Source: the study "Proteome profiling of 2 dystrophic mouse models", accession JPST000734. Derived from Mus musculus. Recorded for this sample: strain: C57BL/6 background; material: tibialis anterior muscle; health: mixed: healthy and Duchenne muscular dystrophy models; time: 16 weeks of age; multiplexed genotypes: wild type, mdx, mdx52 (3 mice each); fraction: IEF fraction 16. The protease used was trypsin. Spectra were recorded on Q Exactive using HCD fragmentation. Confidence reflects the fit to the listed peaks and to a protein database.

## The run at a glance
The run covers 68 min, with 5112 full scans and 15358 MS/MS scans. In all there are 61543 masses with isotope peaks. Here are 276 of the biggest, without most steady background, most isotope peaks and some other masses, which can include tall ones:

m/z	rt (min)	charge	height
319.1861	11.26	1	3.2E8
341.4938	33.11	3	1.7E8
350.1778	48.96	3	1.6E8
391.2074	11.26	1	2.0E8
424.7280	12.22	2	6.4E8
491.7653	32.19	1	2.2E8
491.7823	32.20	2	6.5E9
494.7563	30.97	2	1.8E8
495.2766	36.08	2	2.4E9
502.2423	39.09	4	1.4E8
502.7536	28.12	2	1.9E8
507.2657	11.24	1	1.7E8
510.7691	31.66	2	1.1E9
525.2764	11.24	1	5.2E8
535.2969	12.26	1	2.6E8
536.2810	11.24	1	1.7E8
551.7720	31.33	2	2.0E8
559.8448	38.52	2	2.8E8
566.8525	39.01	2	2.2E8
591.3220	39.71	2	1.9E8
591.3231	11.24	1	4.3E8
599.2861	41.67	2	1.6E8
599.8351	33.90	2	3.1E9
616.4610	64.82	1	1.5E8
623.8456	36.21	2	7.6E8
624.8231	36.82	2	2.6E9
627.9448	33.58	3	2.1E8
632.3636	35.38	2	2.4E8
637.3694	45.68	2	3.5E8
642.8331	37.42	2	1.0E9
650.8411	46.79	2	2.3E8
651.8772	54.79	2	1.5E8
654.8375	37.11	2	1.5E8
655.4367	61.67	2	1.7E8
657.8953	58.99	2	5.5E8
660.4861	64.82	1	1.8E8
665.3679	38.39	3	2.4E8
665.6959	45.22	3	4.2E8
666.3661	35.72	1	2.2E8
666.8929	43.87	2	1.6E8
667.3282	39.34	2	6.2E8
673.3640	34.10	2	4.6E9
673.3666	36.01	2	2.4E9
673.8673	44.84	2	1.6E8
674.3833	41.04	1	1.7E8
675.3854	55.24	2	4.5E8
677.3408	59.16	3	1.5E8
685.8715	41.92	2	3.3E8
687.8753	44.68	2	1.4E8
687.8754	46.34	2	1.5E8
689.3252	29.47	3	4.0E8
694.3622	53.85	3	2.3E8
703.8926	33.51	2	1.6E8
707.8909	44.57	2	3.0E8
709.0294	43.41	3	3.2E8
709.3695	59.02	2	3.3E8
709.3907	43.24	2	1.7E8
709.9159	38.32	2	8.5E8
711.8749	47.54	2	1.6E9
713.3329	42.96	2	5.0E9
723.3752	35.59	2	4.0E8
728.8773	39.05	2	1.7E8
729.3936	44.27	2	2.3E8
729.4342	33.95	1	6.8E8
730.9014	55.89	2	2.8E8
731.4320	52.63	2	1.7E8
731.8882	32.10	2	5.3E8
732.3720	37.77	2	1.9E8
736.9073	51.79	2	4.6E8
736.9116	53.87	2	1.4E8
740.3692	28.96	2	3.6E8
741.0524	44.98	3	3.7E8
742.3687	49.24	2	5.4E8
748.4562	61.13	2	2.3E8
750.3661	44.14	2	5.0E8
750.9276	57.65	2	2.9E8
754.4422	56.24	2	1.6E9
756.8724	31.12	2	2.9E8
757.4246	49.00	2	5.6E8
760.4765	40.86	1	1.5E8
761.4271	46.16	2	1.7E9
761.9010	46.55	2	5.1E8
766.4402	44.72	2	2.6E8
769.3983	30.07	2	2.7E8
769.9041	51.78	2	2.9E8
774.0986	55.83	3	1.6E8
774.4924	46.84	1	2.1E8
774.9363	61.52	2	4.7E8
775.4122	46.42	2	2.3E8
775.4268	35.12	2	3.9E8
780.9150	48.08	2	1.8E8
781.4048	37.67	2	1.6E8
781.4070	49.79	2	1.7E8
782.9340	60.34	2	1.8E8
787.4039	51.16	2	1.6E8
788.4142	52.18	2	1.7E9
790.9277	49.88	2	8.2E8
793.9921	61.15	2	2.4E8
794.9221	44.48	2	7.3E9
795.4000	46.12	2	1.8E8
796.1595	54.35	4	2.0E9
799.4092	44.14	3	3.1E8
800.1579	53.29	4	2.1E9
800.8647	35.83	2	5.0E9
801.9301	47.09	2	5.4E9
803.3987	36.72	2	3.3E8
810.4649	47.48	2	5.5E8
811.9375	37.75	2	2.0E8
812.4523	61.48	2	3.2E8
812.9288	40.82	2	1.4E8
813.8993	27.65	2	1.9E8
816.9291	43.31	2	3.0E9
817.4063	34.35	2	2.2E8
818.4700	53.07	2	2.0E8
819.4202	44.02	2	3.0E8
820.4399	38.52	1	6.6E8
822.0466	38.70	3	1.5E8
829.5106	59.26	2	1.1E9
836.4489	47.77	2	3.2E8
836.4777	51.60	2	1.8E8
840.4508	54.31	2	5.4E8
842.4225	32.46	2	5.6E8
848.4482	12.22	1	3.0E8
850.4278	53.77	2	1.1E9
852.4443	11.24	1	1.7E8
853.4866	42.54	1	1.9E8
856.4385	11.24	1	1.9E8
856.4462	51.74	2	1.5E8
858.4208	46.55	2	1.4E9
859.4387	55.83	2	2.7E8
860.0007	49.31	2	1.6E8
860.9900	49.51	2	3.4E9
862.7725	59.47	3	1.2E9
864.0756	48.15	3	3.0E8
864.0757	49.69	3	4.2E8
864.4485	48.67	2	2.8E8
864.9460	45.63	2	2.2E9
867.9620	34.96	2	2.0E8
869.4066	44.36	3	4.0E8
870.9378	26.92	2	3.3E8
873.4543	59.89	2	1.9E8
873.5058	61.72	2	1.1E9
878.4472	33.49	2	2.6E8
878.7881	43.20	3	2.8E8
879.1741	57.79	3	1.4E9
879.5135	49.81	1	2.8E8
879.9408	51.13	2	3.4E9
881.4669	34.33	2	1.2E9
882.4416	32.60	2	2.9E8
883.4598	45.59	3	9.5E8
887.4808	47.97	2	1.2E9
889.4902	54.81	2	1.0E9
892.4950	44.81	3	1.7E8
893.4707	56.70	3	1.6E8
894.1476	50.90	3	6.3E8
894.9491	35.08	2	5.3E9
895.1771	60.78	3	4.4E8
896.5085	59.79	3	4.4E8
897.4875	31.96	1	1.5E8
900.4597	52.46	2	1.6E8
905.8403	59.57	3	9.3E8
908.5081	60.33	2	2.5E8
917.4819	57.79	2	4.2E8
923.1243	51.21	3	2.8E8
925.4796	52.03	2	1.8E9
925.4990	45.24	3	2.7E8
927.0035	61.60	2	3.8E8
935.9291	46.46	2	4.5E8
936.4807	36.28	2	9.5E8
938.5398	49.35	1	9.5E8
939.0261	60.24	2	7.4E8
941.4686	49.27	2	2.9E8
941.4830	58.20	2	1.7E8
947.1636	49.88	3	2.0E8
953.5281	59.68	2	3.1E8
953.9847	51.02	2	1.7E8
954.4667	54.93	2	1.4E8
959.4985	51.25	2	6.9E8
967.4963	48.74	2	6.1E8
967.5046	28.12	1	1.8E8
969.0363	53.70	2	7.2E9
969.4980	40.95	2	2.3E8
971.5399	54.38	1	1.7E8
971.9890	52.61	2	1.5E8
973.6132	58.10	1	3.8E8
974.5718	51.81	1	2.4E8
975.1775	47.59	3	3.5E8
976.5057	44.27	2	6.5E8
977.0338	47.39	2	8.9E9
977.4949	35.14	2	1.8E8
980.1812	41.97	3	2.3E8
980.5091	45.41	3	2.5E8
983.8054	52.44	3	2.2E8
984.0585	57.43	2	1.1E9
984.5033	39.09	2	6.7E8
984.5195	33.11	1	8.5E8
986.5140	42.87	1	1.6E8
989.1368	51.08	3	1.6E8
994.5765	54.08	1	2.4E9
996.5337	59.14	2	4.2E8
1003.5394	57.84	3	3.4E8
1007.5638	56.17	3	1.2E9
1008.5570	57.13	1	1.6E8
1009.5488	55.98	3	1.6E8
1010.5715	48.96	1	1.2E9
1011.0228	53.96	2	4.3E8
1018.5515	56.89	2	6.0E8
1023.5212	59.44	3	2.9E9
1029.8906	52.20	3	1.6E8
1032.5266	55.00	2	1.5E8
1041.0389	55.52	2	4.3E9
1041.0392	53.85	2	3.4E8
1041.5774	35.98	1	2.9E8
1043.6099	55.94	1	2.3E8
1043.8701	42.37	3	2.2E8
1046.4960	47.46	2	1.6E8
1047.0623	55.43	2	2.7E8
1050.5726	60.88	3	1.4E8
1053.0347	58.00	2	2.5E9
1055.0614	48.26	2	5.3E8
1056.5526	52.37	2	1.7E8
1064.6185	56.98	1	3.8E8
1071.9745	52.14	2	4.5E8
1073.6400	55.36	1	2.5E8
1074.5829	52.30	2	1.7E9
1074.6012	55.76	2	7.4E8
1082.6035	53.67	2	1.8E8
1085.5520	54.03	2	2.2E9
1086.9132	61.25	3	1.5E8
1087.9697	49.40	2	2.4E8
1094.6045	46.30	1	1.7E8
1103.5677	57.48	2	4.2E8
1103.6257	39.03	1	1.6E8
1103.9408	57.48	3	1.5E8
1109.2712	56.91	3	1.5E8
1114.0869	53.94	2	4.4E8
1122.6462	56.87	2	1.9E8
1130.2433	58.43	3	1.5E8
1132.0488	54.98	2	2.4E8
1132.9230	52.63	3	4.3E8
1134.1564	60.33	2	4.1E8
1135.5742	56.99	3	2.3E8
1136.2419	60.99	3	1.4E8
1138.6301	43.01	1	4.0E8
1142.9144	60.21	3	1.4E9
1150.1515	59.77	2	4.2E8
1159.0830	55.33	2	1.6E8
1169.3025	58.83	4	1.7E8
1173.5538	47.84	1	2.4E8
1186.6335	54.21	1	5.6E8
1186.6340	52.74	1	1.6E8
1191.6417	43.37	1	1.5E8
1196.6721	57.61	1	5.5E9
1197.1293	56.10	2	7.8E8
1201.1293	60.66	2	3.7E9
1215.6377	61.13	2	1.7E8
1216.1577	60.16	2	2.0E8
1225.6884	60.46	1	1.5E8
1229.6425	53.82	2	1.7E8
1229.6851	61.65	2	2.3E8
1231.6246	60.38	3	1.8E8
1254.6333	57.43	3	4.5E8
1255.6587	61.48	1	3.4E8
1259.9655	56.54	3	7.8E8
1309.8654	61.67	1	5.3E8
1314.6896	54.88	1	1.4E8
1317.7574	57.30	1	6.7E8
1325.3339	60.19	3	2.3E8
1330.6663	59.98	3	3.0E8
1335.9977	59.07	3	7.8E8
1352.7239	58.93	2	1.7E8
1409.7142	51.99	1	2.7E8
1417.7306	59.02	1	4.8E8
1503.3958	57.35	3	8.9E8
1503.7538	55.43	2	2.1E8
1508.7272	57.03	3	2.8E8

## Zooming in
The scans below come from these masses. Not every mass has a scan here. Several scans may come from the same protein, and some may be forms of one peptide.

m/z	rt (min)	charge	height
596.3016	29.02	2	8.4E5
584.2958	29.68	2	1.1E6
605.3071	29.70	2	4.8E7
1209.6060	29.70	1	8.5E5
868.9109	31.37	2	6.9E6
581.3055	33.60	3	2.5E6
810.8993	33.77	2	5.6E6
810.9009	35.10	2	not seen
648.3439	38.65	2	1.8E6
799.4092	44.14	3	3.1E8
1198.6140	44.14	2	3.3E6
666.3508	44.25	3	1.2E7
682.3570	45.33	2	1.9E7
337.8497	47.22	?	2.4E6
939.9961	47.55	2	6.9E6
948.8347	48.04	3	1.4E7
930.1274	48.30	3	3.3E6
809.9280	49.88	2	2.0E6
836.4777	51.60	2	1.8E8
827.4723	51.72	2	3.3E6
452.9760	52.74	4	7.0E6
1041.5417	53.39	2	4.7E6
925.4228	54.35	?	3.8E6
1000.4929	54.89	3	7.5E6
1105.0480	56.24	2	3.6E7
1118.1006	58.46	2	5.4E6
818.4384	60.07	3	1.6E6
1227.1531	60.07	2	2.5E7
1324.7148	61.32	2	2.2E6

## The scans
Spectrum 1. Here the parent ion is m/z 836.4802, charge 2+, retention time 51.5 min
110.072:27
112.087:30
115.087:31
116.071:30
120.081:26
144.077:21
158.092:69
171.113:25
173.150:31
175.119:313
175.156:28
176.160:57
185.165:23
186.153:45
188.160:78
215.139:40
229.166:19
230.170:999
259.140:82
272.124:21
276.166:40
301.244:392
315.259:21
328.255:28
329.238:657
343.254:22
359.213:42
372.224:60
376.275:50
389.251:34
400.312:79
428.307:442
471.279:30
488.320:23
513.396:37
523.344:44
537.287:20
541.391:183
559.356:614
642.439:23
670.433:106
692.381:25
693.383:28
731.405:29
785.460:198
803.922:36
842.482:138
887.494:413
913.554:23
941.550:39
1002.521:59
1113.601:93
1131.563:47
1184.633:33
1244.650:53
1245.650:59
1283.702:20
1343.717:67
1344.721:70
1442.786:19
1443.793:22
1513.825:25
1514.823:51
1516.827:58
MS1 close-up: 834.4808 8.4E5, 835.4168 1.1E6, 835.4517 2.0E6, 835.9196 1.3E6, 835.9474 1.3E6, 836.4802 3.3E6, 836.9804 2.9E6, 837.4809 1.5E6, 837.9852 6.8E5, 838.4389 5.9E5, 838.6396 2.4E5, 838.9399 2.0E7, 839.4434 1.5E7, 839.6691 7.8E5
Best match: [+229.1629]-VVIEDGVGDAVLTR, 0.99
Explained peaks: R-NH3 immonium = 112.087, y1-NH3 = 158.092, int AV = 171.113, y1 = 175.119, int LT = 215.139, cleaved tag = 230.170, y2-NH3 = 259.140, int DGV = 272.124, y2 = 276.166, a1 = 301.244, b1 = 329.238, y3-NH3 = 372.224, y3 = 389.251, a2 = 400.312, b2 = 428.307, y4 = 488.320, a3 = 513.396, b3 = 541.391, y5 = 559.356, a4 = 642.439, b4 = 670.433, y7 = 731.405, b5 = 785.460, b6 = 842.482, y9 = 887.494, a7 = 913.554, b7 = 941.550, y10 = 1002.521, b9 = 1113.601, y11 = 1131.563, b10 = 1184.633, y12 = 1244.650, y12 isotope = 1245.650, b11 = 1283.702, y13 = 1343.717, y13 isotope = 1344.721

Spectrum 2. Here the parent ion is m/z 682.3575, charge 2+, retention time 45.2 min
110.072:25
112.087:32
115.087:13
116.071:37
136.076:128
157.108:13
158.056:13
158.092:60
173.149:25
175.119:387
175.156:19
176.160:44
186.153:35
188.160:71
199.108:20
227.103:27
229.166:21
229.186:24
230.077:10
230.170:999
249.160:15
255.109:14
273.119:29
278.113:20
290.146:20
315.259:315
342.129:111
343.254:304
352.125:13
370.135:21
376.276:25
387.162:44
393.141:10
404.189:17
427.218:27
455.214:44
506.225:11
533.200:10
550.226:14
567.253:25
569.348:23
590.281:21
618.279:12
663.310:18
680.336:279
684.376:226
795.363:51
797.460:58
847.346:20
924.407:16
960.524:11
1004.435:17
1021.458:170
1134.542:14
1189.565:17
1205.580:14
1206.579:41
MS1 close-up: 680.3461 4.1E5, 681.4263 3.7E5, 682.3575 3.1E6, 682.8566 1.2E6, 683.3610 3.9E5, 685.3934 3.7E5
Best match: [+229.1629]-LPEDLYNDR, 0.99
Explained peaks: R-NH3 immonium = 112.087, Y immonium = 136.076, y1-H2O = 157.108, y1-NH3 = 158.092, y1 = 175.119, int PE-CO = 199.108, int PE = 227.103, int ND = 230.077, cleaved tag = 230.170, y2-NH3 = 273.119, int YN = 278.113, y2 = 290.146, a1 = 315.259, int PED = 342.129, b1 = 343.254, y3-NH3 = 387.162, int YND = 393.141, y3 = 404.189, int PEDL = 455.214, int DLYN = 506.225, y4-NH3 = 550.226, y4 = 567.253, b3 = 569.348, int PEDLY = 618.279, y5-NH3 = 663.310, y5 = 680.336, b4 = 684.376, y6 = 795.363, b5 = 797.460, y7 = 924.407, b6 = 960.524, y8-NH3 = 1004.435, y8 = 1021.458

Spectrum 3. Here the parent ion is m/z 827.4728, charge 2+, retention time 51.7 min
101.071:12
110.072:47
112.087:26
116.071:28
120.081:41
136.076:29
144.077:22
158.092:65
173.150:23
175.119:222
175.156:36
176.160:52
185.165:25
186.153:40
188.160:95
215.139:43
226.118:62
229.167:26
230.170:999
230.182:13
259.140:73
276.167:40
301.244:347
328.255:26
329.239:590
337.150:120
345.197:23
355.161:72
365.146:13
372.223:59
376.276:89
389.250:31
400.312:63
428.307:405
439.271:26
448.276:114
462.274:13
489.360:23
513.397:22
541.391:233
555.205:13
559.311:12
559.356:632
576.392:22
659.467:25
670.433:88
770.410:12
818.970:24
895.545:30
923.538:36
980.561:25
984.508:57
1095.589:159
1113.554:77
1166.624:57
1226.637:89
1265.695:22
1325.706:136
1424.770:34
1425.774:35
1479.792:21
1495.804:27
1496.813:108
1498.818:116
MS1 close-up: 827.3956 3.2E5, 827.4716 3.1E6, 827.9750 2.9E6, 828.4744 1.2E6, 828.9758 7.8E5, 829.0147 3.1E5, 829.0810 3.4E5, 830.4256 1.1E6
Compared with scan 1, the neutral mass is about 18.01 Da lighter. Shared peaks include scan 1's b1, b2, b3, b4, y1, y2, y3 and y5. Moved by the same mass: that scan's b7 to 923.538, b9 to 1095.589, b10 to 1166.624, b11 to 1265.695, y10 to 984.508.
Best match: [+229.1629]-VVIED[-18.0106]GVGDAVLTR, 0.85
Explained peaks: R-NH3 immonium = 112.087, y1-NH3 = 158.092, y1 = 175.119, int LT = 215.139, cleaved tag = 230.170, y2-NH3 = 259.140, y2 = 276.167, a1 = 301.244, b1 = 329.239, y3-NH3 = 372.223, y3 = 389.250, a2 = 400.312, b2 = 428.307, a3 = 513.397, b3 = 541.391, y5 = 559.356, b4 = 670.433, a7 = 895.545, b7 = 923.538, b8 = 980.561, y10 = 984.508, b9 = 1095.589, y11 = 1113.554, b10 = 1166.624, y12 = 1226.637, b11 = 1265.695, y13 = 1325.706

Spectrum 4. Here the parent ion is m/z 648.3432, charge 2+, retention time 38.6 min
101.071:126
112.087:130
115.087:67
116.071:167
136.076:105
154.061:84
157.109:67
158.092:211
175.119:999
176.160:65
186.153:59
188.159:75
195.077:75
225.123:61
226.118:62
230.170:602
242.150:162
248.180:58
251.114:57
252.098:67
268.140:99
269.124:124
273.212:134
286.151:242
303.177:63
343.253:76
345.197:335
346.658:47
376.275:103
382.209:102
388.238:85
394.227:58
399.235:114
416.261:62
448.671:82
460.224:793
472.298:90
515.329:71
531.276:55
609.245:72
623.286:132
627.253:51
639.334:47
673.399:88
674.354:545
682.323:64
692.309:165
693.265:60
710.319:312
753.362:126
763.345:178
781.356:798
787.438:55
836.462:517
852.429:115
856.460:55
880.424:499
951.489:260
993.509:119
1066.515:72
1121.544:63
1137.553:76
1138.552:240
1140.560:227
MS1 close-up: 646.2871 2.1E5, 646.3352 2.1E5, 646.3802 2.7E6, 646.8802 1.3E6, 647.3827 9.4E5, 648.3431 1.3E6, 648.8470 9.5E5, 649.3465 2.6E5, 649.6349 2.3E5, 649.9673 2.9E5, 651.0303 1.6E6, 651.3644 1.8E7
Best match: [+229.1629]-DDYSAVLQR, 0.99
Explained peaks: Q immonium = 101.071, R-NH3 immonium = 112.087, Y immonium = 136.076, y1-H2O = 157.109, y1-NH3 = 158.092, y1 = 175.119, cleaved tag = 230.170, int LQ = 242.150, y2-NH3 = 286.151, y2 = 303.177, b1 = 345.197, y3-NH3 = 399.235, y3 = 416.261, b2 = 460.224, y4 = 515.329, b3 = 623.286, precursor-H2O^2 = 639.334, y6 = 673.399, a4 = 682.323, b4-H2O = 692.309, b4 = 710.319, a5 = 753.362, b5-H2O = 763.345, b5 = 781.356, y7 = 836.462, a6 = 852.429, b6 = 880.424, y8 = 951.489, b7 = 993.509

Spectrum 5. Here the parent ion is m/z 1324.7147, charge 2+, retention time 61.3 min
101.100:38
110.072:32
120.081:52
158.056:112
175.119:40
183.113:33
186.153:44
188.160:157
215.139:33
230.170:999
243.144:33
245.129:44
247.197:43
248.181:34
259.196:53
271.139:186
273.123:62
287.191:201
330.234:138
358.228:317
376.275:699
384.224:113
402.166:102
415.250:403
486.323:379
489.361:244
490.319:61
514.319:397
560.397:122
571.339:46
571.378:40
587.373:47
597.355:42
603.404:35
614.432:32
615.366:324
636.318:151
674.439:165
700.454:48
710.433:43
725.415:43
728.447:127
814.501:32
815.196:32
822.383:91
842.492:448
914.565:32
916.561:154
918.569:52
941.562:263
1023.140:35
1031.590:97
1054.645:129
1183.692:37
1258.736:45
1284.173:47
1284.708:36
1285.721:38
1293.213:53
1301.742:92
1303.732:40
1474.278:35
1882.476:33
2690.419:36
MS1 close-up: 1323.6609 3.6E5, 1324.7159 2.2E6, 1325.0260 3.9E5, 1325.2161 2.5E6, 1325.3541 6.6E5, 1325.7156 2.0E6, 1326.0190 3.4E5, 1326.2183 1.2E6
Best match: [+229.1629]-GAGVTLNVLEM[+15.9949]TADDLENALK[+229.1629], 0.99
Explained peaks: int TL = 215.139, cleaved tag = 230.170, a1 = 259.196, b1 = 287.191, a2 = 330.234, b2 = 358.228, y1 = 376.275, b3 = 415.250, a4 = 486.323, y2 = 489.361, b4 = 514.319, y3 = 560.397, a5 = 587.373, b5-H2O = 597.355, b5 = 615.366, y4 = 674.439, a6 = 700.454, b6-H2O = 710.433, b6 = 728.447, a7 = 814.501, b7 = 842.492, y6 = 916.561, b8 = 941.562, y7 = 1031.590, b9 = 1054.645, b10 = 1183.692

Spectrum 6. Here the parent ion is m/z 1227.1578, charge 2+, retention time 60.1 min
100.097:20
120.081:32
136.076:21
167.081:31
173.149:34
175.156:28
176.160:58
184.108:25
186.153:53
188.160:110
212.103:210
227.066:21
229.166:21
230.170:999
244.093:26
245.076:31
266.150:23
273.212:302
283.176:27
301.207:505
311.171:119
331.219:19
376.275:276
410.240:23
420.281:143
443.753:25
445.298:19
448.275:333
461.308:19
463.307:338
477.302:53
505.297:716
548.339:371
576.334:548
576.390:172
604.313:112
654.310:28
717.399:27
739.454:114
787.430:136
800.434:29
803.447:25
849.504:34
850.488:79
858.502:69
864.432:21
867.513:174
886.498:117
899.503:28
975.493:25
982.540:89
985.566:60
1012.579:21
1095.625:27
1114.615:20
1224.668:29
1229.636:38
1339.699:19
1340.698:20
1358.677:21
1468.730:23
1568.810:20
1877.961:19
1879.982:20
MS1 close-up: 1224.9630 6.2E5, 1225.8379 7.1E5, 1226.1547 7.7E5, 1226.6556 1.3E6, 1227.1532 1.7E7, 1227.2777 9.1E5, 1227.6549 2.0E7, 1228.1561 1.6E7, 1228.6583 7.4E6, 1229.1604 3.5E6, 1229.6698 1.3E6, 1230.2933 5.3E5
Best match: [+229.1629]-AFGAPNVVEDEIDQYLSK[+229.1629], 0.99
Explained peaks: F immonium = 120.081, Y immonium = 136.076, int PN-CO = 184.108, int PN = 212.103, int ED-H2O = 227.066, cleaved tag = 230.170, int DQ = 244.093, int ED = 245.076, a1 = 273.212, b1 = 301.207, int PNV = 311.171, y1 = 376.275, int PNVV = 410.240, a2 = 420.281, y2-H2O = 445.298, b2 = 448.275, y2 = 463.307, a3 = 477.302, b3 = 505.297, a4 = 548.339, b4 = 576.334, y3 = 576.390, int PNVVED = 654.310, y4 = 739.454, b6 = 787.430, y5-H2O = 849.504, y5-NH3 = 850.488, a7 = 858.502, y5 = 867.513, b7 = 886.498, y6 = 982.540, b8 = 985.566, y7 = 1095.625, b9 = 1114.615, y8 = 1224.668, b10 = 1229.636, y9 = 1339.699, y9 isotope = 1340.698, b11 = 1358.677, y10 = 1468.730, y14 = 1877.961

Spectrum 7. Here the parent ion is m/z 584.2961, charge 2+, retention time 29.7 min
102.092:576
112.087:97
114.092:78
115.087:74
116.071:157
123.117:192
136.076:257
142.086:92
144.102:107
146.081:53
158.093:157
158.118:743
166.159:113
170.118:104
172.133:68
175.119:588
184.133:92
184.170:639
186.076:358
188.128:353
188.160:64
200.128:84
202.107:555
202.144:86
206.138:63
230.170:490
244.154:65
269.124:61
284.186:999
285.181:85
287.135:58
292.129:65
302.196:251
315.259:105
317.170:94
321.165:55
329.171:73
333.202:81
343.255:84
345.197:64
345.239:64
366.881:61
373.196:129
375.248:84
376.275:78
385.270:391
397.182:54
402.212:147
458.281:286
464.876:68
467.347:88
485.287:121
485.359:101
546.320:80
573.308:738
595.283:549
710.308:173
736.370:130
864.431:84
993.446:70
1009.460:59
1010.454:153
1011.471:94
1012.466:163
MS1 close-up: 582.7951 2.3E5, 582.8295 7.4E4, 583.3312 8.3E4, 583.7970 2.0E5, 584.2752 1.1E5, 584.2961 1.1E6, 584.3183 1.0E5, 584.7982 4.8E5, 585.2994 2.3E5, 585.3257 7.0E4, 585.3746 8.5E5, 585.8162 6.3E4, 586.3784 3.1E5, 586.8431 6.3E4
Best match: [+229.1629]-LDDYQER, 0.99
Explained peaks: R-NH3 immonium = 112.087, Y immonium = 136.076, y1-NH3 = 158.093, y1 = 175.119, cleaved tag = 230.170, y2-NH3 = 287.135, a1 = 315.259, b1 = 343.255, b2 = 458.281, b3 = 573.308, y4 = 595.283, y5 = 710.308, b4 = 736.370, b5 = 864.431

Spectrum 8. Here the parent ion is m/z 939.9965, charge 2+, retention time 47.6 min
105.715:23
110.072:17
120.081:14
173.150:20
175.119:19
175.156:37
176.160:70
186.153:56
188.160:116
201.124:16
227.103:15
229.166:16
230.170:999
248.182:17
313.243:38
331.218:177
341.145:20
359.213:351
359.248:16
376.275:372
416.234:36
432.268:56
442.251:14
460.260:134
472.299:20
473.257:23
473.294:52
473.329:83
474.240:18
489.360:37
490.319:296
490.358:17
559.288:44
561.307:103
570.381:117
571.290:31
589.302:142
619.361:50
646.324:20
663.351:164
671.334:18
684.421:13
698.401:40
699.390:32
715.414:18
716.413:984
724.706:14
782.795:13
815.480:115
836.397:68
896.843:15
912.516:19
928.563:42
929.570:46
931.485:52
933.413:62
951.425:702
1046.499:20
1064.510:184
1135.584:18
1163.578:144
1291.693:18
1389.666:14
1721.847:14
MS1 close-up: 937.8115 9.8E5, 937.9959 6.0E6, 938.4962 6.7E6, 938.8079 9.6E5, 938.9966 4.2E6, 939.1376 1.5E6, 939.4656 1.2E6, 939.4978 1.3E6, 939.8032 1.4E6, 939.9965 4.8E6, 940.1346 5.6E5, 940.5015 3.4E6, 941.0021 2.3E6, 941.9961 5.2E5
Best match: [+229.1629]-ETEGW[+3.9949]DIVPENK[+229.1629], 0.90
Explained peaks: int PE = 227.103, cleaved tag = 230.170, a1 = 331.218, int PEN = 341.145, b1 = 359.213, y1-NH3 = 359.248, y1 = 376.275, a2 = 432.268, b2-H2O = 442.251, b2 = 460.260, y2-NH3 = 473.294, y2 = 490.319, a3 = 561.307, b3-H2O = 571.290, b3 = 589.302, y3 = 619.361, b4 = 646.324, y4-H2O = 698.401, y4-NH3 = 699.390, y4 = 716.413, y5 = 815.480, b5 = 836.397, y6 = 928.563, y6 isotope = 929.570, precursor-NH3^2 = 931.485, b6-H2O = 933.413, b6 = 951.425, b7-H2O = 1046.499, b7 = 1064.510, a8 = 1135.584, b8 = 1163.578, b10 = 1389.666

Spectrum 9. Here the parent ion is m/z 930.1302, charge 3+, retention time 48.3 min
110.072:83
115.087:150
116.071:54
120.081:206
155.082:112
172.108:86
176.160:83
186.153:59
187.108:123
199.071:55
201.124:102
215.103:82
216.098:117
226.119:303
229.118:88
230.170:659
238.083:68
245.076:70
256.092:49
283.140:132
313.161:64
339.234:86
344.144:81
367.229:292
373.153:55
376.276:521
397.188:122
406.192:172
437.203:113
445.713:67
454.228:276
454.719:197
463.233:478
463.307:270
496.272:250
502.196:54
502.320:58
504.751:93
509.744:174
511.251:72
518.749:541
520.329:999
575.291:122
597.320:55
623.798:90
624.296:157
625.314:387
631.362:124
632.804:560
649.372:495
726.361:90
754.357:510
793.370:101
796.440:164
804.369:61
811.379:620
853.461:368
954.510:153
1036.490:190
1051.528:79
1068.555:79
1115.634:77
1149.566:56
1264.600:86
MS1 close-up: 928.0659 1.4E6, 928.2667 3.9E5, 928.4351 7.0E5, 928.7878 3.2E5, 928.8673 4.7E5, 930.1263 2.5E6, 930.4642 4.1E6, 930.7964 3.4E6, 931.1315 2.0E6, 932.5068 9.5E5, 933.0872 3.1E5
Best match: [+229.1629]-HEEEGPQLDVEDLNTGFEGSK[+229.1629], 0.99
Explained peaks: H immonium = 110.072, F immonium = 120.081, int GP = 155.082, int DV-CO = 187.108, int LD-CO = 201.124, int DV = 215.103, int NT = 216.098, int PQ = 226.119, int LD = 229.118, cleaved tag = 230.170, int ED = 245.076, int GPQ = 283.140, b3^2 = 313.161, a1 = 339.234, int DVE = 344.144, b1 = 367.229, y1 = 376.276, b5-H2O^2 = 397.188, b5^2 = 406.192, b6-H2O^2 = 445.713, int PQLD = 454.228, b6^2 = 454.719, y2 = 463.307, b2 = 496.272, y3-H2O = 502.320, b7-H2O^2 = 509.744, b7^2 = 518.749, y3 = 520.329, b8^2 = 575.291, a3 = 597.320, b9-H2O^2 = 623.798, b9-NH3^2 = 624.296, b3 = 625.314, y4-H2O = 631.362, b9^2 = 632.804, y4 = 649.372, a4 = 726.361, b4 = 754.357, b5-H2O = 793.370, y5 = 796.440, b12^2 = 804.369, b5 = 811.379, y6 = 853.461, y7 = 954.510, b7 = 1036.490, y8-NH3 = 1051.528, y8 = 1068.555, b8 = 1149.566, b9 = 1264.600

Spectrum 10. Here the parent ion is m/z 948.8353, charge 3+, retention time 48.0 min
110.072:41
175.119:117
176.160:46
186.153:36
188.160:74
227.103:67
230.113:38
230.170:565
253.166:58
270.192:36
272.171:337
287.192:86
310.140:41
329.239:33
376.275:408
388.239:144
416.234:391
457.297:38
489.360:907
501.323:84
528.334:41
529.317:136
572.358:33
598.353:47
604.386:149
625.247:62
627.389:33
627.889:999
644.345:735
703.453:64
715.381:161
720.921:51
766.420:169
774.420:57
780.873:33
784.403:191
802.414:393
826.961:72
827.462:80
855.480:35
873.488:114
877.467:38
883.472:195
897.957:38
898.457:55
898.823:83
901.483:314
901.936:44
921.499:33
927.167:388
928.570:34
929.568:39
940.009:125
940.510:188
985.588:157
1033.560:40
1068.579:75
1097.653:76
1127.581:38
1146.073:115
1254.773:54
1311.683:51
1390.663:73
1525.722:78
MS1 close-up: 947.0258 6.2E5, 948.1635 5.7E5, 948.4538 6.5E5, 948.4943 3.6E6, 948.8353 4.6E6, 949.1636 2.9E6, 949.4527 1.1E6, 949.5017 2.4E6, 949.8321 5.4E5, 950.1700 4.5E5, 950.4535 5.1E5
Best match: [+229.1629]-GEIDASVPEM[+15.9949]EADLRGPQVDIK[+229.1629] at M+1, 0.98
Explained peaks: int PE = 227.103, cleaved tag = 230.170, int LR = 270.192, b1 = 287.192, y1 = 376.275, a2 = 388.239, b2 = 416.234, y2 = 489.360, a3 = 501.323, b3 = 529.317, y3 = 604.386, y9^2 = 627.889, b4 = 644.345, y4 = 703.453, b5 = 715.381, y11^2 = 720.921, a6 = 774.420, b6-H2O = 784.403, b6 = 802.414, a7 = 873.488, b7-H2O = 883.472, b7 = 901.483, precursor-CH4SO^3 = 927.167, y6 = 928.570, y6 isotope = 929.568, y7 = 985.588, b9 = 1127.581, y9 = 1254.773, b13-CH4SO = 1525.722

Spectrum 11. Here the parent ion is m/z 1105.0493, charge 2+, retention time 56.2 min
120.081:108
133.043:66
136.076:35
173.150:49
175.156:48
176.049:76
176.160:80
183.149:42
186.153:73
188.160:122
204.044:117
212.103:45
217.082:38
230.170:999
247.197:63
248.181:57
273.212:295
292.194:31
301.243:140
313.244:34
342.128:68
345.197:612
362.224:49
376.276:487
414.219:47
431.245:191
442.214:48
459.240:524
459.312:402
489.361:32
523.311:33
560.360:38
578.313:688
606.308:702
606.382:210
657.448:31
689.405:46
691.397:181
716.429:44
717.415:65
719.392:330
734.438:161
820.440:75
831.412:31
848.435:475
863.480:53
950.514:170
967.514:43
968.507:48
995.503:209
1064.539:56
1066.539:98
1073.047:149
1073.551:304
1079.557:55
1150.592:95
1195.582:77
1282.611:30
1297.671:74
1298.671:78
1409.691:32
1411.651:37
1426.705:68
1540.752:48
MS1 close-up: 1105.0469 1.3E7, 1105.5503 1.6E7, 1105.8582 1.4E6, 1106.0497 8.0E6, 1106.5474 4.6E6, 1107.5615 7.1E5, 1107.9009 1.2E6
Best match: [+229.1629]-DNFIEFAESEQFM[+15.9949]K[+229.1629], 0.99
Explained peaks: F immonium = 120.081, int ES = 217.082, cleaved tag = 230.170, b1 = 345.197, y1 = 376.276, a2 = 431.245, b2-NH3 = 442.214, b2 = 459.240, y2-CH4SO = 459.312, y2 = 523.311, a3 = 578.313, b3 = 606.308, y3-CH4SO = 606.382, a4 = 691.397, b4 = 719.392, y4-CH4SO = 734.438, a5 = 820.440, b5-NH3 = 831.412, b5 = 848.435, y5-CH4SO = 863.480, y6-CH4SO = 950.514, a6 = 967.514, b6 = 995.503, b7 = 1066.539, precursor-CH4SO^2 = 1073.047, precursor-CH4SO^2 isotope = 1073.551, y7-CH4SO = 1079.557, y8-CH4SO = 1150.592, b8 = 1195.582, b9 = 1282.611, b10 = 1411.651, y10-CH4SO = 1426.705

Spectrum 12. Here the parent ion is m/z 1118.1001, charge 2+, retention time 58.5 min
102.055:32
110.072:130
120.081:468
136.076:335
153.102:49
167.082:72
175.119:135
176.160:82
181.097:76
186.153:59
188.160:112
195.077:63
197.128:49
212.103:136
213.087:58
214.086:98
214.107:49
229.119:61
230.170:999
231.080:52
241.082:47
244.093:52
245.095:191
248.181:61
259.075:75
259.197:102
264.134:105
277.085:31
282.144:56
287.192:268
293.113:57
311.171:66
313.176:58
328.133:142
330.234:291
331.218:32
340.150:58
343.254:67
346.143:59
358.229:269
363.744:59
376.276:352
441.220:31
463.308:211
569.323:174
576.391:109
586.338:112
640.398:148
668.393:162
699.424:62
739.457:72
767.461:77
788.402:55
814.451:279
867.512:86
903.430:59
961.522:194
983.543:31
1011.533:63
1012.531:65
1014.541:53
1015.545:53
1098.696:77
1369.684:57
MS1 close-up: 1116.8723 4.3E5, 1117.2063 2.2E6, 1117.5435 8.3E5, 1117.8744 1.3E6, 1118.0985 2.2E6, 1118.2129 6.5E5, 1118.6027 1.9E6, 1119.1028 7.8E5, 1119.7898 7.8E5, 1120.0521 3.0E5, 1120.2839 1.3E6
Relative to scan 6, the neutral mass is about 218.12 Da lighter. The peaks in common include scan 6's y1, y2, y3, y4 and y5. Moved by the same mass: that scan's b6 to 569.323 (b4 here), b7 to 668.393 (b5 here), b8 to 767.461 (b6 here), b10 to 1011.533 (b8 here).
Best match: [+229.1629]-GAPNVVEDEIDQYLSK[+229.1629], 0.99
Explained peaks: E immonium = 102.055, Y immonium = 136.076, cleaved tag = 230.170, a1 = 259.197, b1 = 287.192, int PNV = 311.171, a2 = 330.234, b2 = 358.229, y1 = 376.276, y2 = 463.308, b4 = 569.323, y3 = 576.391, a5 = 640.398, b5 = 668.393, y4 = 739.457, b6 = 767.461, y5 = 867.512, b8 = 1011.533, b8 isotope = 1012.531

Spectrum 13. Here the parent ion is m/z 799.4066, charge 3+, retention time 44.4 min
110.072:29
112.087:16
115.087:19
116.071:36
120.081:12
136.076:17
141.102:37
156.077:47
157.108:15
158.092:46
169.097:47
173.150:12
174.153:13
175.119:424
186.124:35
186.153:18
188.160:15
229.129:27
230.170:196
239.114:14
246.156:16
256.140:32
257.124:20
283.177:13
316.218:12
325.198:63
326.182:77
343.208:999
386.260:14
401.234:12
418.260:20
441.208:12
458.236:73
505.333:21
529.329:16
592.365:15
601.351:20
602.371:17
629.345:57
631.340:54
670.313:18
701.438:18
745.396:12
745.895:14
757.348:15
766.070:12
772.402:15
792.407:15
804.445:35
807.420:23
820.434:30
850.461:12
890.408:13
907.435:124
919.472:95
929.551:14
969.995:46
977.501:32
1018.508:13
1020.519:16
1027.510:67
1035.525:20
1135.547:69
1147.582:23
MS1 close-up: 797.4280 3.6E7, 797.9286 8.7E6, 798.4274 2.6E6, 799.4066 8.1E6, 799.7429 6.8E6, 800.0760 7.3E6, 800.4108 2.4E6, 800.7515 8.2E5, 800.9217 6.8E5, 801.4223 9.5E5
Best match: [+229.1629]-NGK[+100.0160]YDLDFK[+229.1629]SPDDPAR, 0.90
Explained peaks: R-NH3 immonium = 112.087, F immonium = 120.081, Y immonium = 136.076, int PA-CO = 141.102, y1-H2O = 157.108, y1-NH3 = 158.092, int PA = 169.097, y1 = 175.119, y2-NH3 = 229.129, cleaved tag = 230.170, y2 = 246.156, a1 = 316.218, y3-H2O = 325.198, y3-NH3 = 326.182, y3 = 343.208, b2 = 401.234, y4-NH3 = 441.208, y4 = 458.236, int FK[+229.1629] = 505.333, int FK[+229.1629]S = 592.365, a3 = 601.351, b3 = 629.345, y9^2 = 631.340, y6 = 670.313, y11^2 = 745.396, y11^2 isotope = 745.895, y7 = 757.348, b4 = 792.407, b9^2 = 820.434, b5-NH3 = 890.408, b5 = 907.435, b12^2 = 969.995, b13-H2O^2 = 1018.508, b6 = 1020.519, b13^2 = 1027.510, b7 = 1135.547

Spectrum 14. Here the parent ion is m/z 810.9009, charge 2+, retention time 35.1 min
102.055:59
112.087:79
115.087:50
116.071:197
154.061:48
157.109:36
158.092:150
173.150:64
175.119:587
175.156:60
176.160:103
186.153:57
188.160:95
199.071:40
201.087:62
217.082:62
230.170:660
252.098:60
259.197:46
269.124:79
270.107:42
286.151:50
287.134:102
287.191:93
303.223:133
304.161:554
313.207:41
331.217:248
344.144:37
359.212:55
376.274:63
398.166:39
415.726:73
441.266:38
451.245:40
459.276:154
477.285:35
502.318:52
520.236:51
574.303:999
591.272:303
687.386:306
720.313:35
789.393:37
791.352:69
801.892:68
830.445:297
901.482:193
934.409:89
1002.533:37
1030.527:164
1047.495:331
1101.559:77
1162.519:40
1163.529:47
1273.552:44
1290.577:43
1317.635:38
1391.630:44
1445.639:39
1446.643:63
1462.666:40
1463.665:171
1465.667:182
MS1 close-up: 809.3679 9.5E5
Best match: [+229.1629]-TQDIE[+14.0157]AEASEER, 0.90
Explained peaks: E immonium = 102.055, R-NH3 immonium = 112.087, y1-H2O = 157.109, y1-NH3 = 158.092, y1 = 175.119, int SE-H2O = 199.071, int AE = 201.087, int SE = 217.082, cleaved tag = 230.170, y2-H2O = 286.151, y2-NH3 = 287.134, a1 = 303.223, y2 = 304.161, b1 = 331.217, int E[+14.0157]AE = 344.144, b2-H2O = 441.266, b2 = 459.276, y4 = 520.236, b3 = 574.303, y5 = 591.272, b4 = 687.386, y6 = 720.313, y7 = 791.352, precursor-H2O^2 = 801.892, b5 = 830.445, b6 = 901.482, y8 = 934.409, a7 = 1002.533, b7 = 1030.527, y9 = 1047.495, b8 = 1101.559, y10 = 1162.519, y10 isotope = 1163.529, y11-NH3 = 1273.552, y11 = 1290.577, b10 = 1317.635

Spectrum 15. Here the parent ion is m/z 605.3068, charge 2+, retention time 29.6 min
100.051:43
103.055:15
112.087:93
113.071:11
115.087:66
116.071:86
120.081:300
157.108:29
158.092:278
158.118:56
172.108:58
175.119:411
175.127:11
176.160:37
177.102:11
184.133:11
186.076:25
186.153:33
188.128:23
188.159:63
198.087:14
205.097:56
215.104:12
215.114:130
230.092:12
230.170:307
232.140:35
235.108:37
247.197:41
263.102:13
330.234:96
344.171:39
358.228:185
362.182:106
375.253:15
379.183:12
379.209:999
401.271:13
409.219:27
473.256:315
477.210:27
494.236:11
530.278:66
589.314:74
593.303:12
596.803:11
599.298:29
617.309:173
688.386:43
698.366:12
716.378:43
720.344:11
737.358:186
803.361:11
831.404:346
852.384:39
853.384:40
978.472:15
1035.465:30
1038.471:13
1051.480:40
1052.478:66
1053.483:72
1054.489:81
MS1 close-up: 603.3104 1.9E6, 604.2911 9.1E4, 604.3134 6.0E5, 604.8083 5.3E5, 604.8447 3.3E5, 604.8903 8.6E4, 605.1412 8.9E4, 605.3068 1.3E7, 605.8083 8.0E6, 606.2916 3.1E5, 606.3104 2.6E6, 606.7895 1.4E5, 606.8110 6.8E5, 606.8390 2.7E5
Best match: [+229.1629]-QDGSVDFGR, 0.99
Explained peaks: R-NH3 immonium = 112.087, F immonium = 120.081, y1-H2O = 157.108, y1-NH3 = 158.092, y1 = 175.119, int FG-CO = 177.102, int FG = 205.097, int VD = 215.104, y2-NH3 = 215.114, cleaved tag = 230.170, y2 = 232.140, int DF-CO = 235.108, int DF = 263.102, a1 = 330.234, b1 = 358.228, y3-NH3 = 362.182, y3 = 379.209, b2 = 473.256, y4-NH3 = 477.210, y4 = 494.236, b3 = 530.278, a4 = 589.314, y5 = 593.303, b4-H2O = 599.298, b4 = 617.309, a5 = 688.386, b5-H2O = 698.366, b5 = 716.378, y7 = 737.358, b6 = 831.404, y8 = 852.384, y8 isotope = 853.384, b7 = 978.472

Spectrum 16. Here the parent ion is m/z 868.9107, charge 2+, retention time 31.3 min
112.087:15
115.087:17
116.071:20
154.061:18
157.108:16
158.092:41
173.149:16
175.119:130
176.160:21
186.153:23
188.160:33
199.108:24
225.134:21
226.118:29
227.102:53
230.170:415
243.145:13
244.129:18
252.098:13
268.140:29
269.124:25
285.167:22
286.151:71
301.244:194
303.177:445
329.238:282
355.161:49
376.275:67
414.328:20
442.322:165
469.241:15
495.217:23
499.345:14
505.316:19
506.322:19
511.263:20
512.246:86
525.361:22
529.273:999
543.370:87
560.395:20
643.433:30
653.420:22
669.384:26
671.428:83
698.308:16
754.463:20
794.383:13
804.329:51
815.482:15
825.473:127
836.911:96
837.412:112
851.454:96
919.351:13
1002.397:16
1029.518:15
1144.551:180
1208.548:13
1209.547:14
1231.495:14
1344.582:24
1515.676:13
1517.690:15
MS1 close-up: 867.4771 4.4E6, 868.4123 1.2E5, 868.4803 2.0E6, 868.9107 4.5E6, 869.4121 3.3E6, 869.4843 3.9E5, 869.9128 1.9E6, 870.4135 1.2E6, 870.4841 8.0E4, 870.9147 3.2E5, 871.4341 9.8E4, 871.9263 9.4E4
Best match: [+229.1629]-VLTQM[+15.9949]DC[+57.0215]DPEQR, 0.99
Explained peaks: R-NH3 immonium = 112.087, y1-H2O = 157.108, y1-NH3 = 158.092, y1 = 175.119, int PE-CO = 199.108, int PE = 227.102, cleaved tag = 230.170, y2-H2O = 285.167, y2-NH3 = 286.151, a1 = 301.244, y2 = 303.177, b1 = 329.238, int PEQ = 355.161, a2 = 414.328, b2 = 442.322, y4-H2O = 511.263, y4-NH3 = 512.246, b3-H2O = 525.361, y4 = 529.273, b3 = 543.370, a4 = 643.433, b4-H2O = 653.420, b4 = 671.428, b5-CH4SO = 754.463, y6 = 804.329, precursor-CH4SO^2 = 836.911, precursor-CH4SO^2 isotope = 837.412, y7 = 919.351, y8-CH4SO = 1002.397, b7-CH4SO = 1029.518, b8-CH4SO = 1144.551, b8 = 1208.548, b8 isotope = 1209.547, y10-CH4SO = 1231.495, y11-CH4SO = 1344.582

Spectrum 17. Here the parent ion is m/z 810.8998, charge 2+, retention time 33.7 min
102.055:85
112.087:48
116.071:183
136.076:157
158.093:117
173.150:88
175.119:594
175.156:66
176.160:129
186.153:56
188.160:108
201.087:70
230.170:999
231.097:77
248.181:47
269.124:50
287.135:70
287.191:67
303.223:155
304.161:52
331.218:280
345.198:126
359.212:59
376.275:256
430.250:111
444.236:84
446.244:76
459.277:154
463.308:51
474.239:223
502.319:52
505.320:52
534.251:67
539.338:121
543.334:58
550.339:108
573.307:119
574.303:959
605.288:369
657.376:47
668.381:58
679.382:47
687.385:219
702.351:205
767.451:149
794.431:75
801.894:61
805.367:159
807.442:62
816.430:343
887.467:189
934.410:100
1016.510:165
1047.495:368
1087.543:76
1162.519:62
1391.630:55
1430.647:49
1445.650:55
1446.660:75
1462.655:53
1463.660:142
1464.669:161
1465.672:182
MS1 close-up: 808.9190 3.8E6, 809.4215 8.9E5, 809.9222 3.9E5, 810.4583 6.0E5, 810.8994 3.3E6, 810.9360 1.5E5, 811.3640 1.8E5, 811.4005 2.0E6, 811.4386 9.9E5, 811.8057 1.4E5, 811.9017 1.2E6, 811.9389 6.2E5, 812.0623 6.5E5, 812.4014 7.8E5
The same precursor as scan 14. A modification may sit on another residue here, which would move the fragments between the two sites. Shared peaks include scan 14's b2, b3, b4, y1, y2, y8, y9 and y10.
Best match: [+229.1629]-TQDIEAEASE[+14.0157]ER, 0.85
Explained peaks: E immonium = 102.055, R-NH3 immonium = 112.087, y1-NH3 = 158.093, y1 = 175.119, int EA = 201.087, cleaved tag = 230.170, int SE[+14.0157] = 231.097, y2-NH3 = 287.135, a1 = 303.223, y2 = 304.161, b1 = 331.218, b2 = 459.277, y4 = 534.251, b3 = 574.303, y5 = 605.288, b4 = 687.385, precursor-H2O^2 = 801.894, y7 = 805.367, b5 = 816.430, b6 = 887.467, y8 = 934.410, b7 = 1016.510, y9 = 1047.495, b8 = 1087.543, y10 = 1162.519

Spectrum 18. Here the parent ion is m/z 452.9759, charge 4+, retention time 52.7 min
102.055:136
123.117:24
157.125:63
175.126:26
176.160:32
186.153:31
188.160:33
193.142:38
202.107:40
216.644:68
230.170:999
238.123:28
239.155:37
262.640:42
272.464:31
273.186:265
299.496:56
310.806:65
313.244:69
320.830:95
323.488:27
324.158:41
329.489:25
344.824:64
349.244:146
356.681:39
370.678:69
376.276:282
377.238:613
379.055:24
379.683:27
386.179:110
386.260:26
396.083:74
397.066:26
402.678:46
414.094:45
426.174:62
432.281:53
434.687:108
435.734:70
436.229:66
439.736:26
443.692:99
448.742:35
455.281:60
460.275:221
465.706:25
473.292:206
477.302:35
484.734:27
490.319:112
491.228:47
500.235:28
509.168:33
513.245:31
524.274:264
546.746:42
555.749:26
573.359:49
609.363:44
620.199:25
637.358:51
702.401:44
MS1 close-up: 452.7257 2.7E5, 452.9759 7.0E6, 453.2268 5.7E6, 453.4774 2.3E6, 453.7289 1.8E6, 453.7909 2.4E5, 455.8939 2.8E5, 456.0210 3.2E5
Best match: [+229.1629]-FM[+15.9949]IELDGTENK[+229.1629] with a calcium ion in place of two protons (+37.947 Da); the site is not settled, 0.90
Explained peaks: E immonium = 102.055, cleaved tag = 230.170, a1 = 349.244, y4-H2O^2 = 370.678, y1 = 376.276, b1 = 377.238, y4^2 = 379.683, b2-CH4SO = 460.275, y6^2 = 465.706, y2-NH3 = 473.292, y2 = 490.319, y7-H2O^2 = 513.245, b2 = 524.274, b3-CH4SO = 573.359, a3 = 609.363, b3 = 637.358, b4-CH4SO = 702.401

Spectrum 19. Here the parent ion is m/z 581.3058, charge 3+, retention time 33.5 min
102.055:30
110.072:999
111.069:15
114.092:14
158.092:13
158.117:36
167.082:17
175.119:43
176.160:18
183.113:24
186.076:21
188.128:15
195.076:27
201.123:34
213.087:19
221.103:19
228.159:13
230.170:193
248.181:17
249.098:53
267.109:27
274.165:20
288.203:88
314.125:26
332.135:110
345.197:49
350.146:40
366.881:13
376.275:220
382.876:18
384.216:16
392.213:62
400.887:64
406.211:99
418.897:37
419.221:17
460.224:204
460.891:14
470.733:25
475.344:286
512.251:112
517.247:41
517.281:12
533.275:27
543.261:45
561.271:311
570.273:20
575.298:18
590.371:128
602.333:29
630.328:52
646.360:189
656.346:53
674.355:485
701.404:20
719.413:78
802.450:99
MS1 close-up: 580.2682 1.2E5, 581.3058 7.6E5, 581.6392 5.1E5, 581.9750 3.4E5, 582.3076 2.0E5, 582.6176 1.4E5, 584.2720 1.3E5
Best match: [+229.1629]-DDTLHET[-18.0106]EDVK[+229.1629], 0.90
Explained peaks: E immonium = 102.055, H immonium = 110.072, int ET[-18.0106]-H2O = 195.076, int ET[-18.0106] = 213.087, cleaved tag = 230.170, int HE-H2O = 249.098, int HE = 267.109, int HET[-18.0106]-H2O = 332.135, b1 = 345.197, int HET[-18.0106] = 350.146, y1 = 376.275, b5^2 = 406.211, b2 = 460.224, b6^2 = 470.733, y2 = 475.344, b7^2 = 512.251, a3 = 533.275, b3-H2O = 543.261, b3 = 561.271, precursor-H2O^3 = 575.298, y3 = 590.371, a4 = 646.360, b4-H2O = 656.346, b4 = 674.355, y4-H2O = 701.404, y4 = 719.413, y5 = 802.450

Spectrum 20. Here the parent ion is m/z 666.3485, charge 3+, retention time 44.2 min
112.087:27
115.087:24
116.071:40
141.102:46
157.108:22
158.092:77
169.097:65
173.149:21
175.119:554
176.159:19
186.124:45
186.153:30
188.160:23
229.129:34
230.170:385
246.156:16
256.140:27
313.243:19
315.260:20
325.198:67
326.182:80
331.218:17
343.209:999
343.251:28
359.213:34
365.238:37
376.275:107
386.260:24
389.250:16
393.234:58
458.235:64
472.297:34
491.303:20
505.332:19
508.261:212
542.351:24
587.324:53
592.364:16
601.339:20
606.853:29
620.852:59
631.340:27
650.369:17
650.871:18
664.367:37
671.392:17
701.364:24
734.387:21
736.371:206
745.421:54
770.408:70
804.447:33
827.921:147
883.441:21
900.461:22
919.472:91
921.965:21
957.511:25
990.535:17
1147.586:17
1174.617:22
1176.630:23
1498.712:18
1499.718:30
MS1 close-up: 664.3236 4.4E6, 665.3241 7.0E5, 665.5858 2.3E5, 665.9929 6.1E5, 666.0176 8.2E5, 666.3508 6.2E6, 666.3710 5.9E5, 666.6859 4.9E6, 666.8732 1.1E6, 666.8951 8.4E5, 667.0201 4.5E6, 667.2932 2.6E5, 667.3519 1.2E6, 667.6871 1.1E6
Relative to scan 13, the neutral mass is about 399.17 Da lighter. The peaks in common include that scan's y1, y2, y3, y4 and y9^2. Shifted by that mass, divided by the ion's charge: that scan's b4 to 393.234 (b1 here), b5 to 508.261 (b2 here), b7 to 736.371 (b4 here), b9^2 to 620.852 (b6^2 here), b12^2 to 770.408 (b9^2 here).
Best match: [+229.1629]-YDLDFK[+229.1629]SPDDPAR, 0.99
Explained peaks: R-NH3 immonium = 112.087, int PA-CO = 141.102, y1-H2O = 157.108, y1-NH3 = 158.092, int PA = 169.097, y1 = 175.119, y2-NH3 = 229.129, cleaved tag = 230.170, y2 = 246.156, y3-H2O = 325.198, y3-NH3 = 326.182, y3 = 343.209, a1 = 365.238, b1 = 393.234, y4 = 458.235, int FK[+229.1629] = 505.332, b2 = 508.261, int K[+229.1629]SP = 542.351, int FK[+229.1629]S = 592.364, b6^2 = 620.852, y9^2 = 631.340, b7^2 = 664.367, b4 = 736.371, b9^2 = 770.408, b10^2 = 827.921, b5 = 883.441
Probable co-eluting peptide: [+229.1629]-EIDGGLETLR (2+), giving y3 = 389.250, b2 = 472.297, b3 = 587.324, b5 = 701.364, y7 = 745.421

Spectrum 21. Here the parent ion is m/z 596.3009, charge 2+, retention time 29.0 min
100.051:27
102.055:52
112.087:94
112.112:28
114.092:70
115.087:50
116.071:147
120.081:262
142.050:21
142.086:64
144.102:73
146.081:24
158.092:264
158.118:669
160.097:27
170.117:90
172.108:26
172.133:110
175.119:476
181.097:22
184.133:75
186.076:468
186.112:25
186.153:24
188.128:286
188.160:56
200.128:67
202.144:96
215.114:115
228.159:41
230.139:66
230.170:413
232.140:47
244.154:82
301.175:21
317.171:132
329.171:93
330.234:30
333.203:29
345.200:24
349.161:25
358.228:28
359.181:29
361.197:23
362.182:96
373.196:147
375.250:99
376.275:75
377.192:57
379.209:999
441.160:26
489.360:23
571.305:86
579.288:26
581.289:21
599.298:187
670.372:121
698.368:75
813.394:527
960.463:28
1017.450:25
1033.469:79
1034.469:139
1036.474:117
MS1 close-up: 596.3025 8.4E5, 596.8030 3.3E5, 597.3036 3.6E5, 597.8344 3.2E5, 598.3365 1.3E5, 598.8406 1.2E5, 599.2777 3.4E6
Against scan 15, the neutral mass is about 18.01 Da lighter. Shared peaks include scan 15's b1, y1, y2 and y3. Shifted by that mass: scan 15's b4 to 599.298, b5 to 698.368, b6 to 813.394, b7 to 960.463.
Best match: [+229.1629]-QD[-18.0106]GSVDFGR, 0.70; else [+229.1629]-QDGS[-18.0106]VDFGR, 0.20
The doubt is over which residue is modified.
Explained peaks (top candidate): R-NH3 immonium = 112.087, F immonium = 120.081, y1-NH3 = 158.092, y1 = 175.119, y2-NH3 = 215.114, cleaved tag = 230.170, y2 = 232.140, a1 = 330.234, b1 = 358.228, y3-H2O = 361.197, y3-NH3 = 362.182, y3 = 379.209, a4 = 571.305, b4-H2O = 581.289, b4 = 599.298, a5 = 670.372, b5 = 698.368, b6 = 813.394, b7 = 960.463

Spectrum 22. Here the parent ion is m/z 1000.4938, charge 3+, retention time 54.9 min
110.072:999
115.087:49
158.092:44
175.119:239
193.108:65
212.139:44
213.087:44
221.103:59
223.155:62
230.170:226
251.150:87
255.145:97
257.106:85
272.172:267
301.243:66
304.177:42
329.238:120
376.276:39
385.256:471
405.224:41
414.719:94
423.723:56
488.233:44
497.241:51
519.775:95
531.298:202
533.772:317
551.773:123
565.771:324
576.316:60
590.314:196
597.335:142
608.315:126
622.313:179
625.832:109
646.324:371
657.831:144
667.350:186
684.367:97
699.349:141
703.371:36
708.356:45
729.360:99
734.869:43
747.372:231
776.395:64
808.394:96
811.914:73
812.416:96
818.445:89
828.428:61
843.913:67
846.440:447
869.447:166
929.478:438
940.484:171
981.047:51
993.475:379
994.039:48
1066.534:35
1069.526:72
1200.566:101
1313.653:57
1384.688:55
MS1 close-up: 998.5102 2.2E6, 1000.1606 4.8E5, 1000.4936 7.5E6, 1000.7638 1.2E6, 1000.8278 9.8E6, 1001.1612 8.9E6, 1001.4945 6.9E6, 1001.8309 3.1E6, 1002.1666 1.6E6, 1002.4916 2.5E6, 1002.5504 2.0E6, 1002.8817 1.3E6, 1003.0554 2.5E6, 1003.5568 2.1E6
Best match: [+229.1629]-VSDDTVM[+15.9949]HLATAEALMEAGQSPDLPR, 0.99
Explained peaks: H immonium = 110.072, y1-NH3 = 158.092, y1 = 175.119, int PD = 213.087, int HL-CO = 223.155, cleaved tag = 230.170, int HL = 251.150, y2-NH3 = 255.145, y2 = 272.172, a1 = 301.243, b1 = 329.238, y3 = 385.256, b3 = 531.298, b8^2 = 565.771, y5 = 597.335, b9^2 = 622.313, b4 = 646.324, b10^2 = 657.831, y6 = 684.367, b11-H2O^2 = 699.349, b11^2 = 708.356, b5-H2O = 729.360, b12-H2O^2 = 734.869, b5 = 747.372, b13^2 = 808.394, a6 = 818.445, b6-H2O = 828.428, b14^2 = 843.913, b6 = 846.440, y8 = 869.447, b7-CH4SO = 929.478, y9 = 940.484, b7 = 993.475, b8-CH4SO = 1066.534, y10 = 1069.526, y11 = 1200.566, y12 = 1313.653, y13 = 1384.688

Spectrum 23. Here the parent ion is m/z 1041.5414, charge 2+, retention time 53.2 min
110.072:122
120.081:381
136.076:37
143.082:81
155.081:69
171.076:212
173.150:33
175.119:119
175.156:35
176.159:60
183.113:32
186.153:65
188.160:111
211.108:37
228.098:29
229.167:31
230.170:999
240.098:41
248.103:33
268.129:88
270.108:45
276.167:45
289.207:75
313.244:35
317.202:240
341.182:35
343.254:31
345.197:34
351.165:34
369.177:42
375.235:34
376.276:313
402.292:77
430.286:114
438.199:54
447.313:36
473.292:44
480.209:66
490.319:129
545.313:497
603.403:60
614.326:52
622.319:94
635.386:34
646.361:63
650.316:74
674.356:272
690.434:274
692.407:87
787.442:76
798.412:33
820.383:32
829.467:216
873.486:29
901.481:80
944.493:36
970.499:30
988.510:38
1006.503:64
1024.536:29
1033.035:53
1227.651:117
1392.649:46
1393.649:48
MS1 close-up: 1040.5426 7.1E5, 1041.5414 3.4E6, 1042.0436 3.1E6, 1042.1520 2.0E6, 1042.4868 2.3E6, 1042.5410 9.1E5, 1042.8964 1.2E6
Best match: [+229.1629]-SIDELNSAW[+31.9898]DSLNK[+229.1629], 0.85
Explained peaks: cleaved tag = 230.170, a1 = 289.207, b1 = 317.202, y1 = 376.276, a2 = 402.292, b2 = 430.286, y2-NH3 = 473.292, y2 = 490.319, b3 = 545.313, y3 = 603.403, a4 = 646.361, b4 = 674.356, y4 = 690.434, b5 = 787.442, a6 = 873.486, b6 = 901.481, b7-H2O = 970.499, b7 = 988.510, y6-NH3 = 1006.503, precursor-NH3^2 = 1033.035, b10 = 1392.649, b10 isotope = 1393.649

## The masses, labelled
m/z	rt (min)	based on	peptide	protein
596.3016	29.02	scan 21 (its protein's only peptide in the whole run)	[+229.1629]-QD[-18.0106]GSVDFGR (site uncertain)	Fgb (rests on one peptide)
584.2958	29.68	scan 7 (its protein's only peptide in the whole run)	[+229.1629]-LDDYQER	Caprin1 (rests on one peptide)
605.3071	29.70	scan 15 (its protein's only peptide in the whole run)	[+229.1629]-QDGSVDFGR	Fgb (rests on one peptide)
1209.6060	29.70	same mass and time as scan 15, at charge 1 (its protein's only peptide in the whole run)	[+229.1629]-QDGSVDFGR	Fgb (rests on one peptide)
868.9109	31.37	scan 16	[+229.1629]-VLTQM[+15.9949]DC[+57.0215]DPEQR	Dst
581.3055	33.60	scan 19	[+229.1629]-DDTLHET[-18.0106]EDVK[+229.1629]	Uqcrb
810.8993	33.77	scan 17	[+229.1629]-TQDIEAEASE[+14.0157]ER	Srl
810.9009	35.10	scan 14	[+229.1629]-TQDIE[+14.0157]AEASEER	Srl
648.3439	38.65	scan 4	[+229.1629]-DDYSAVLQR	Srl (or a close relative)
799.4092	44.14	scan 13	[+229.1629]-NGK[+100.0160]YDLDFK[+229.1629]SPDDPAR	Eno3
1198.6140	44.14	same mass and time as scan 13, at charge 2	[+229.1629]-NGK[+100.0160]YDLDFK[+229.1629]SPDDPAR	Eno3
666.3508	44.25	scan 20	[+229.1629]-YDLDFK[+229.1629]SPDDPAR	Eno3
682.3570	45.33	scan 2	[+229.1629]-LPEDLYNDR	Uqcrb
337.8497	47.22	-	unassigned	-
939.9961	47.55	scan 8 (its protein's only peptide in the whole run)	[+229.1629]-ETEGW[+3.9949]DIVPENK[+229.1629]	Dnpep (rests on one peptide)
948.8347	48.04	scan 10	[+229.1629]-GEIDASVPEM[+15.9949]EADLRGPQVDIK[+229.1629] at M+1	Ahnak
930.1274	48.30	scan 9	[+229.1629]-HEEEGPQLDVEDLNTGFEGSK[+229.1629]	Srl
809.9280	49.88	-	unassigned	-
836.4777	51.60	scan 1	[+229.1629]-VVIEDGVGDAVLTR	C3
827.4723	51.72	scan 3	[+229.1629]-VVIED[-18.0106]GVGDAVLTR	C3
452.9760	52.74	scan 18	[+229.1629]-FM[+15.9949]IELDGTENK[+229.1629] and a calcium ion in place of two protons (+37.947 Da), position not fixed by the fragments	Eno3
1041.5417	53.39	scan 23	[+229.1629]-SIDELNSAW[+31.9898]DSLNK[+229.1629]	Dst
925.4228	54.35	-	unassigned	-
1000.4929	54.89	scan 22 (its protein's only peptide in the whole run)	[+229.1629]-VSDDTVM[+15.9949]HLATAEALMEAGQSPDLPR	Adprh (rests on one peptide)
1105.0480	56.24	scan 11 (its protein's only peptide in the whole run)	[+229.1629]-DNFIEFAESEQFM[+15.9949]K[+229.1629]	Klhl31 (rests on one peptide)
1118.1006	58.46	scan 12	[+229.1629]-GAPNVVEDEIDQYLSK[+229.1629]	Nploc4
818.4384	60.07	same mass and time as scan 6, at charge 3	[+229.1629]-AFGAPNVVEDEIDQYLSK[+229.1629]	Nploc4
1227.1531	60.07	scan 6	[+229.1629]-AFGAPNVVEDEIDQYLSK[+229.1629]	Nploc4
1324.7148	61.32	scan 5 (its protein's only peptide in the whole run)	[+229.1629]-GAGVTLNVLEM[+15.9949]TADDLENALK[+229.1629]	Ugt1a7 (or a close relative) (rests on one peptide)

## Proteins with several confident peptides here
- Scans 2 and 19: 2 peptides of Cytochrome b-c1 complex subunit 7 (Uqcrb, Q9D855). These scans cover residues 35-45 and 51-59 of its 111 residues.
- Scans 4, 9, 14 and 17: 3 peptides of Isoform 2 of Sarcalumenin (Srl, Q7TQ48-1). These scans cover residues 413-445 and 488-496 of its 910 residues. 1 of the peptides could also come from a close relative.
- Scans 6 and 12: 2 peptides of Nuclear protein localization protein 4 homolog (Nploc4, A0A991EQV5). These scans cover residues 142-159 of its 651 residues.
- Scans 13, 18 and 20: 3 peptides of Beta-enolase (Eno3, P21550). These scans cover residues 93-103 and 254-269 of its 434 residues.
- Scans 16 and 23: 2 peptides of Dystonin (Dst, Q91ZU6). These scans cover residues 3182-3193 and 6062-6075 of its 7393 residues.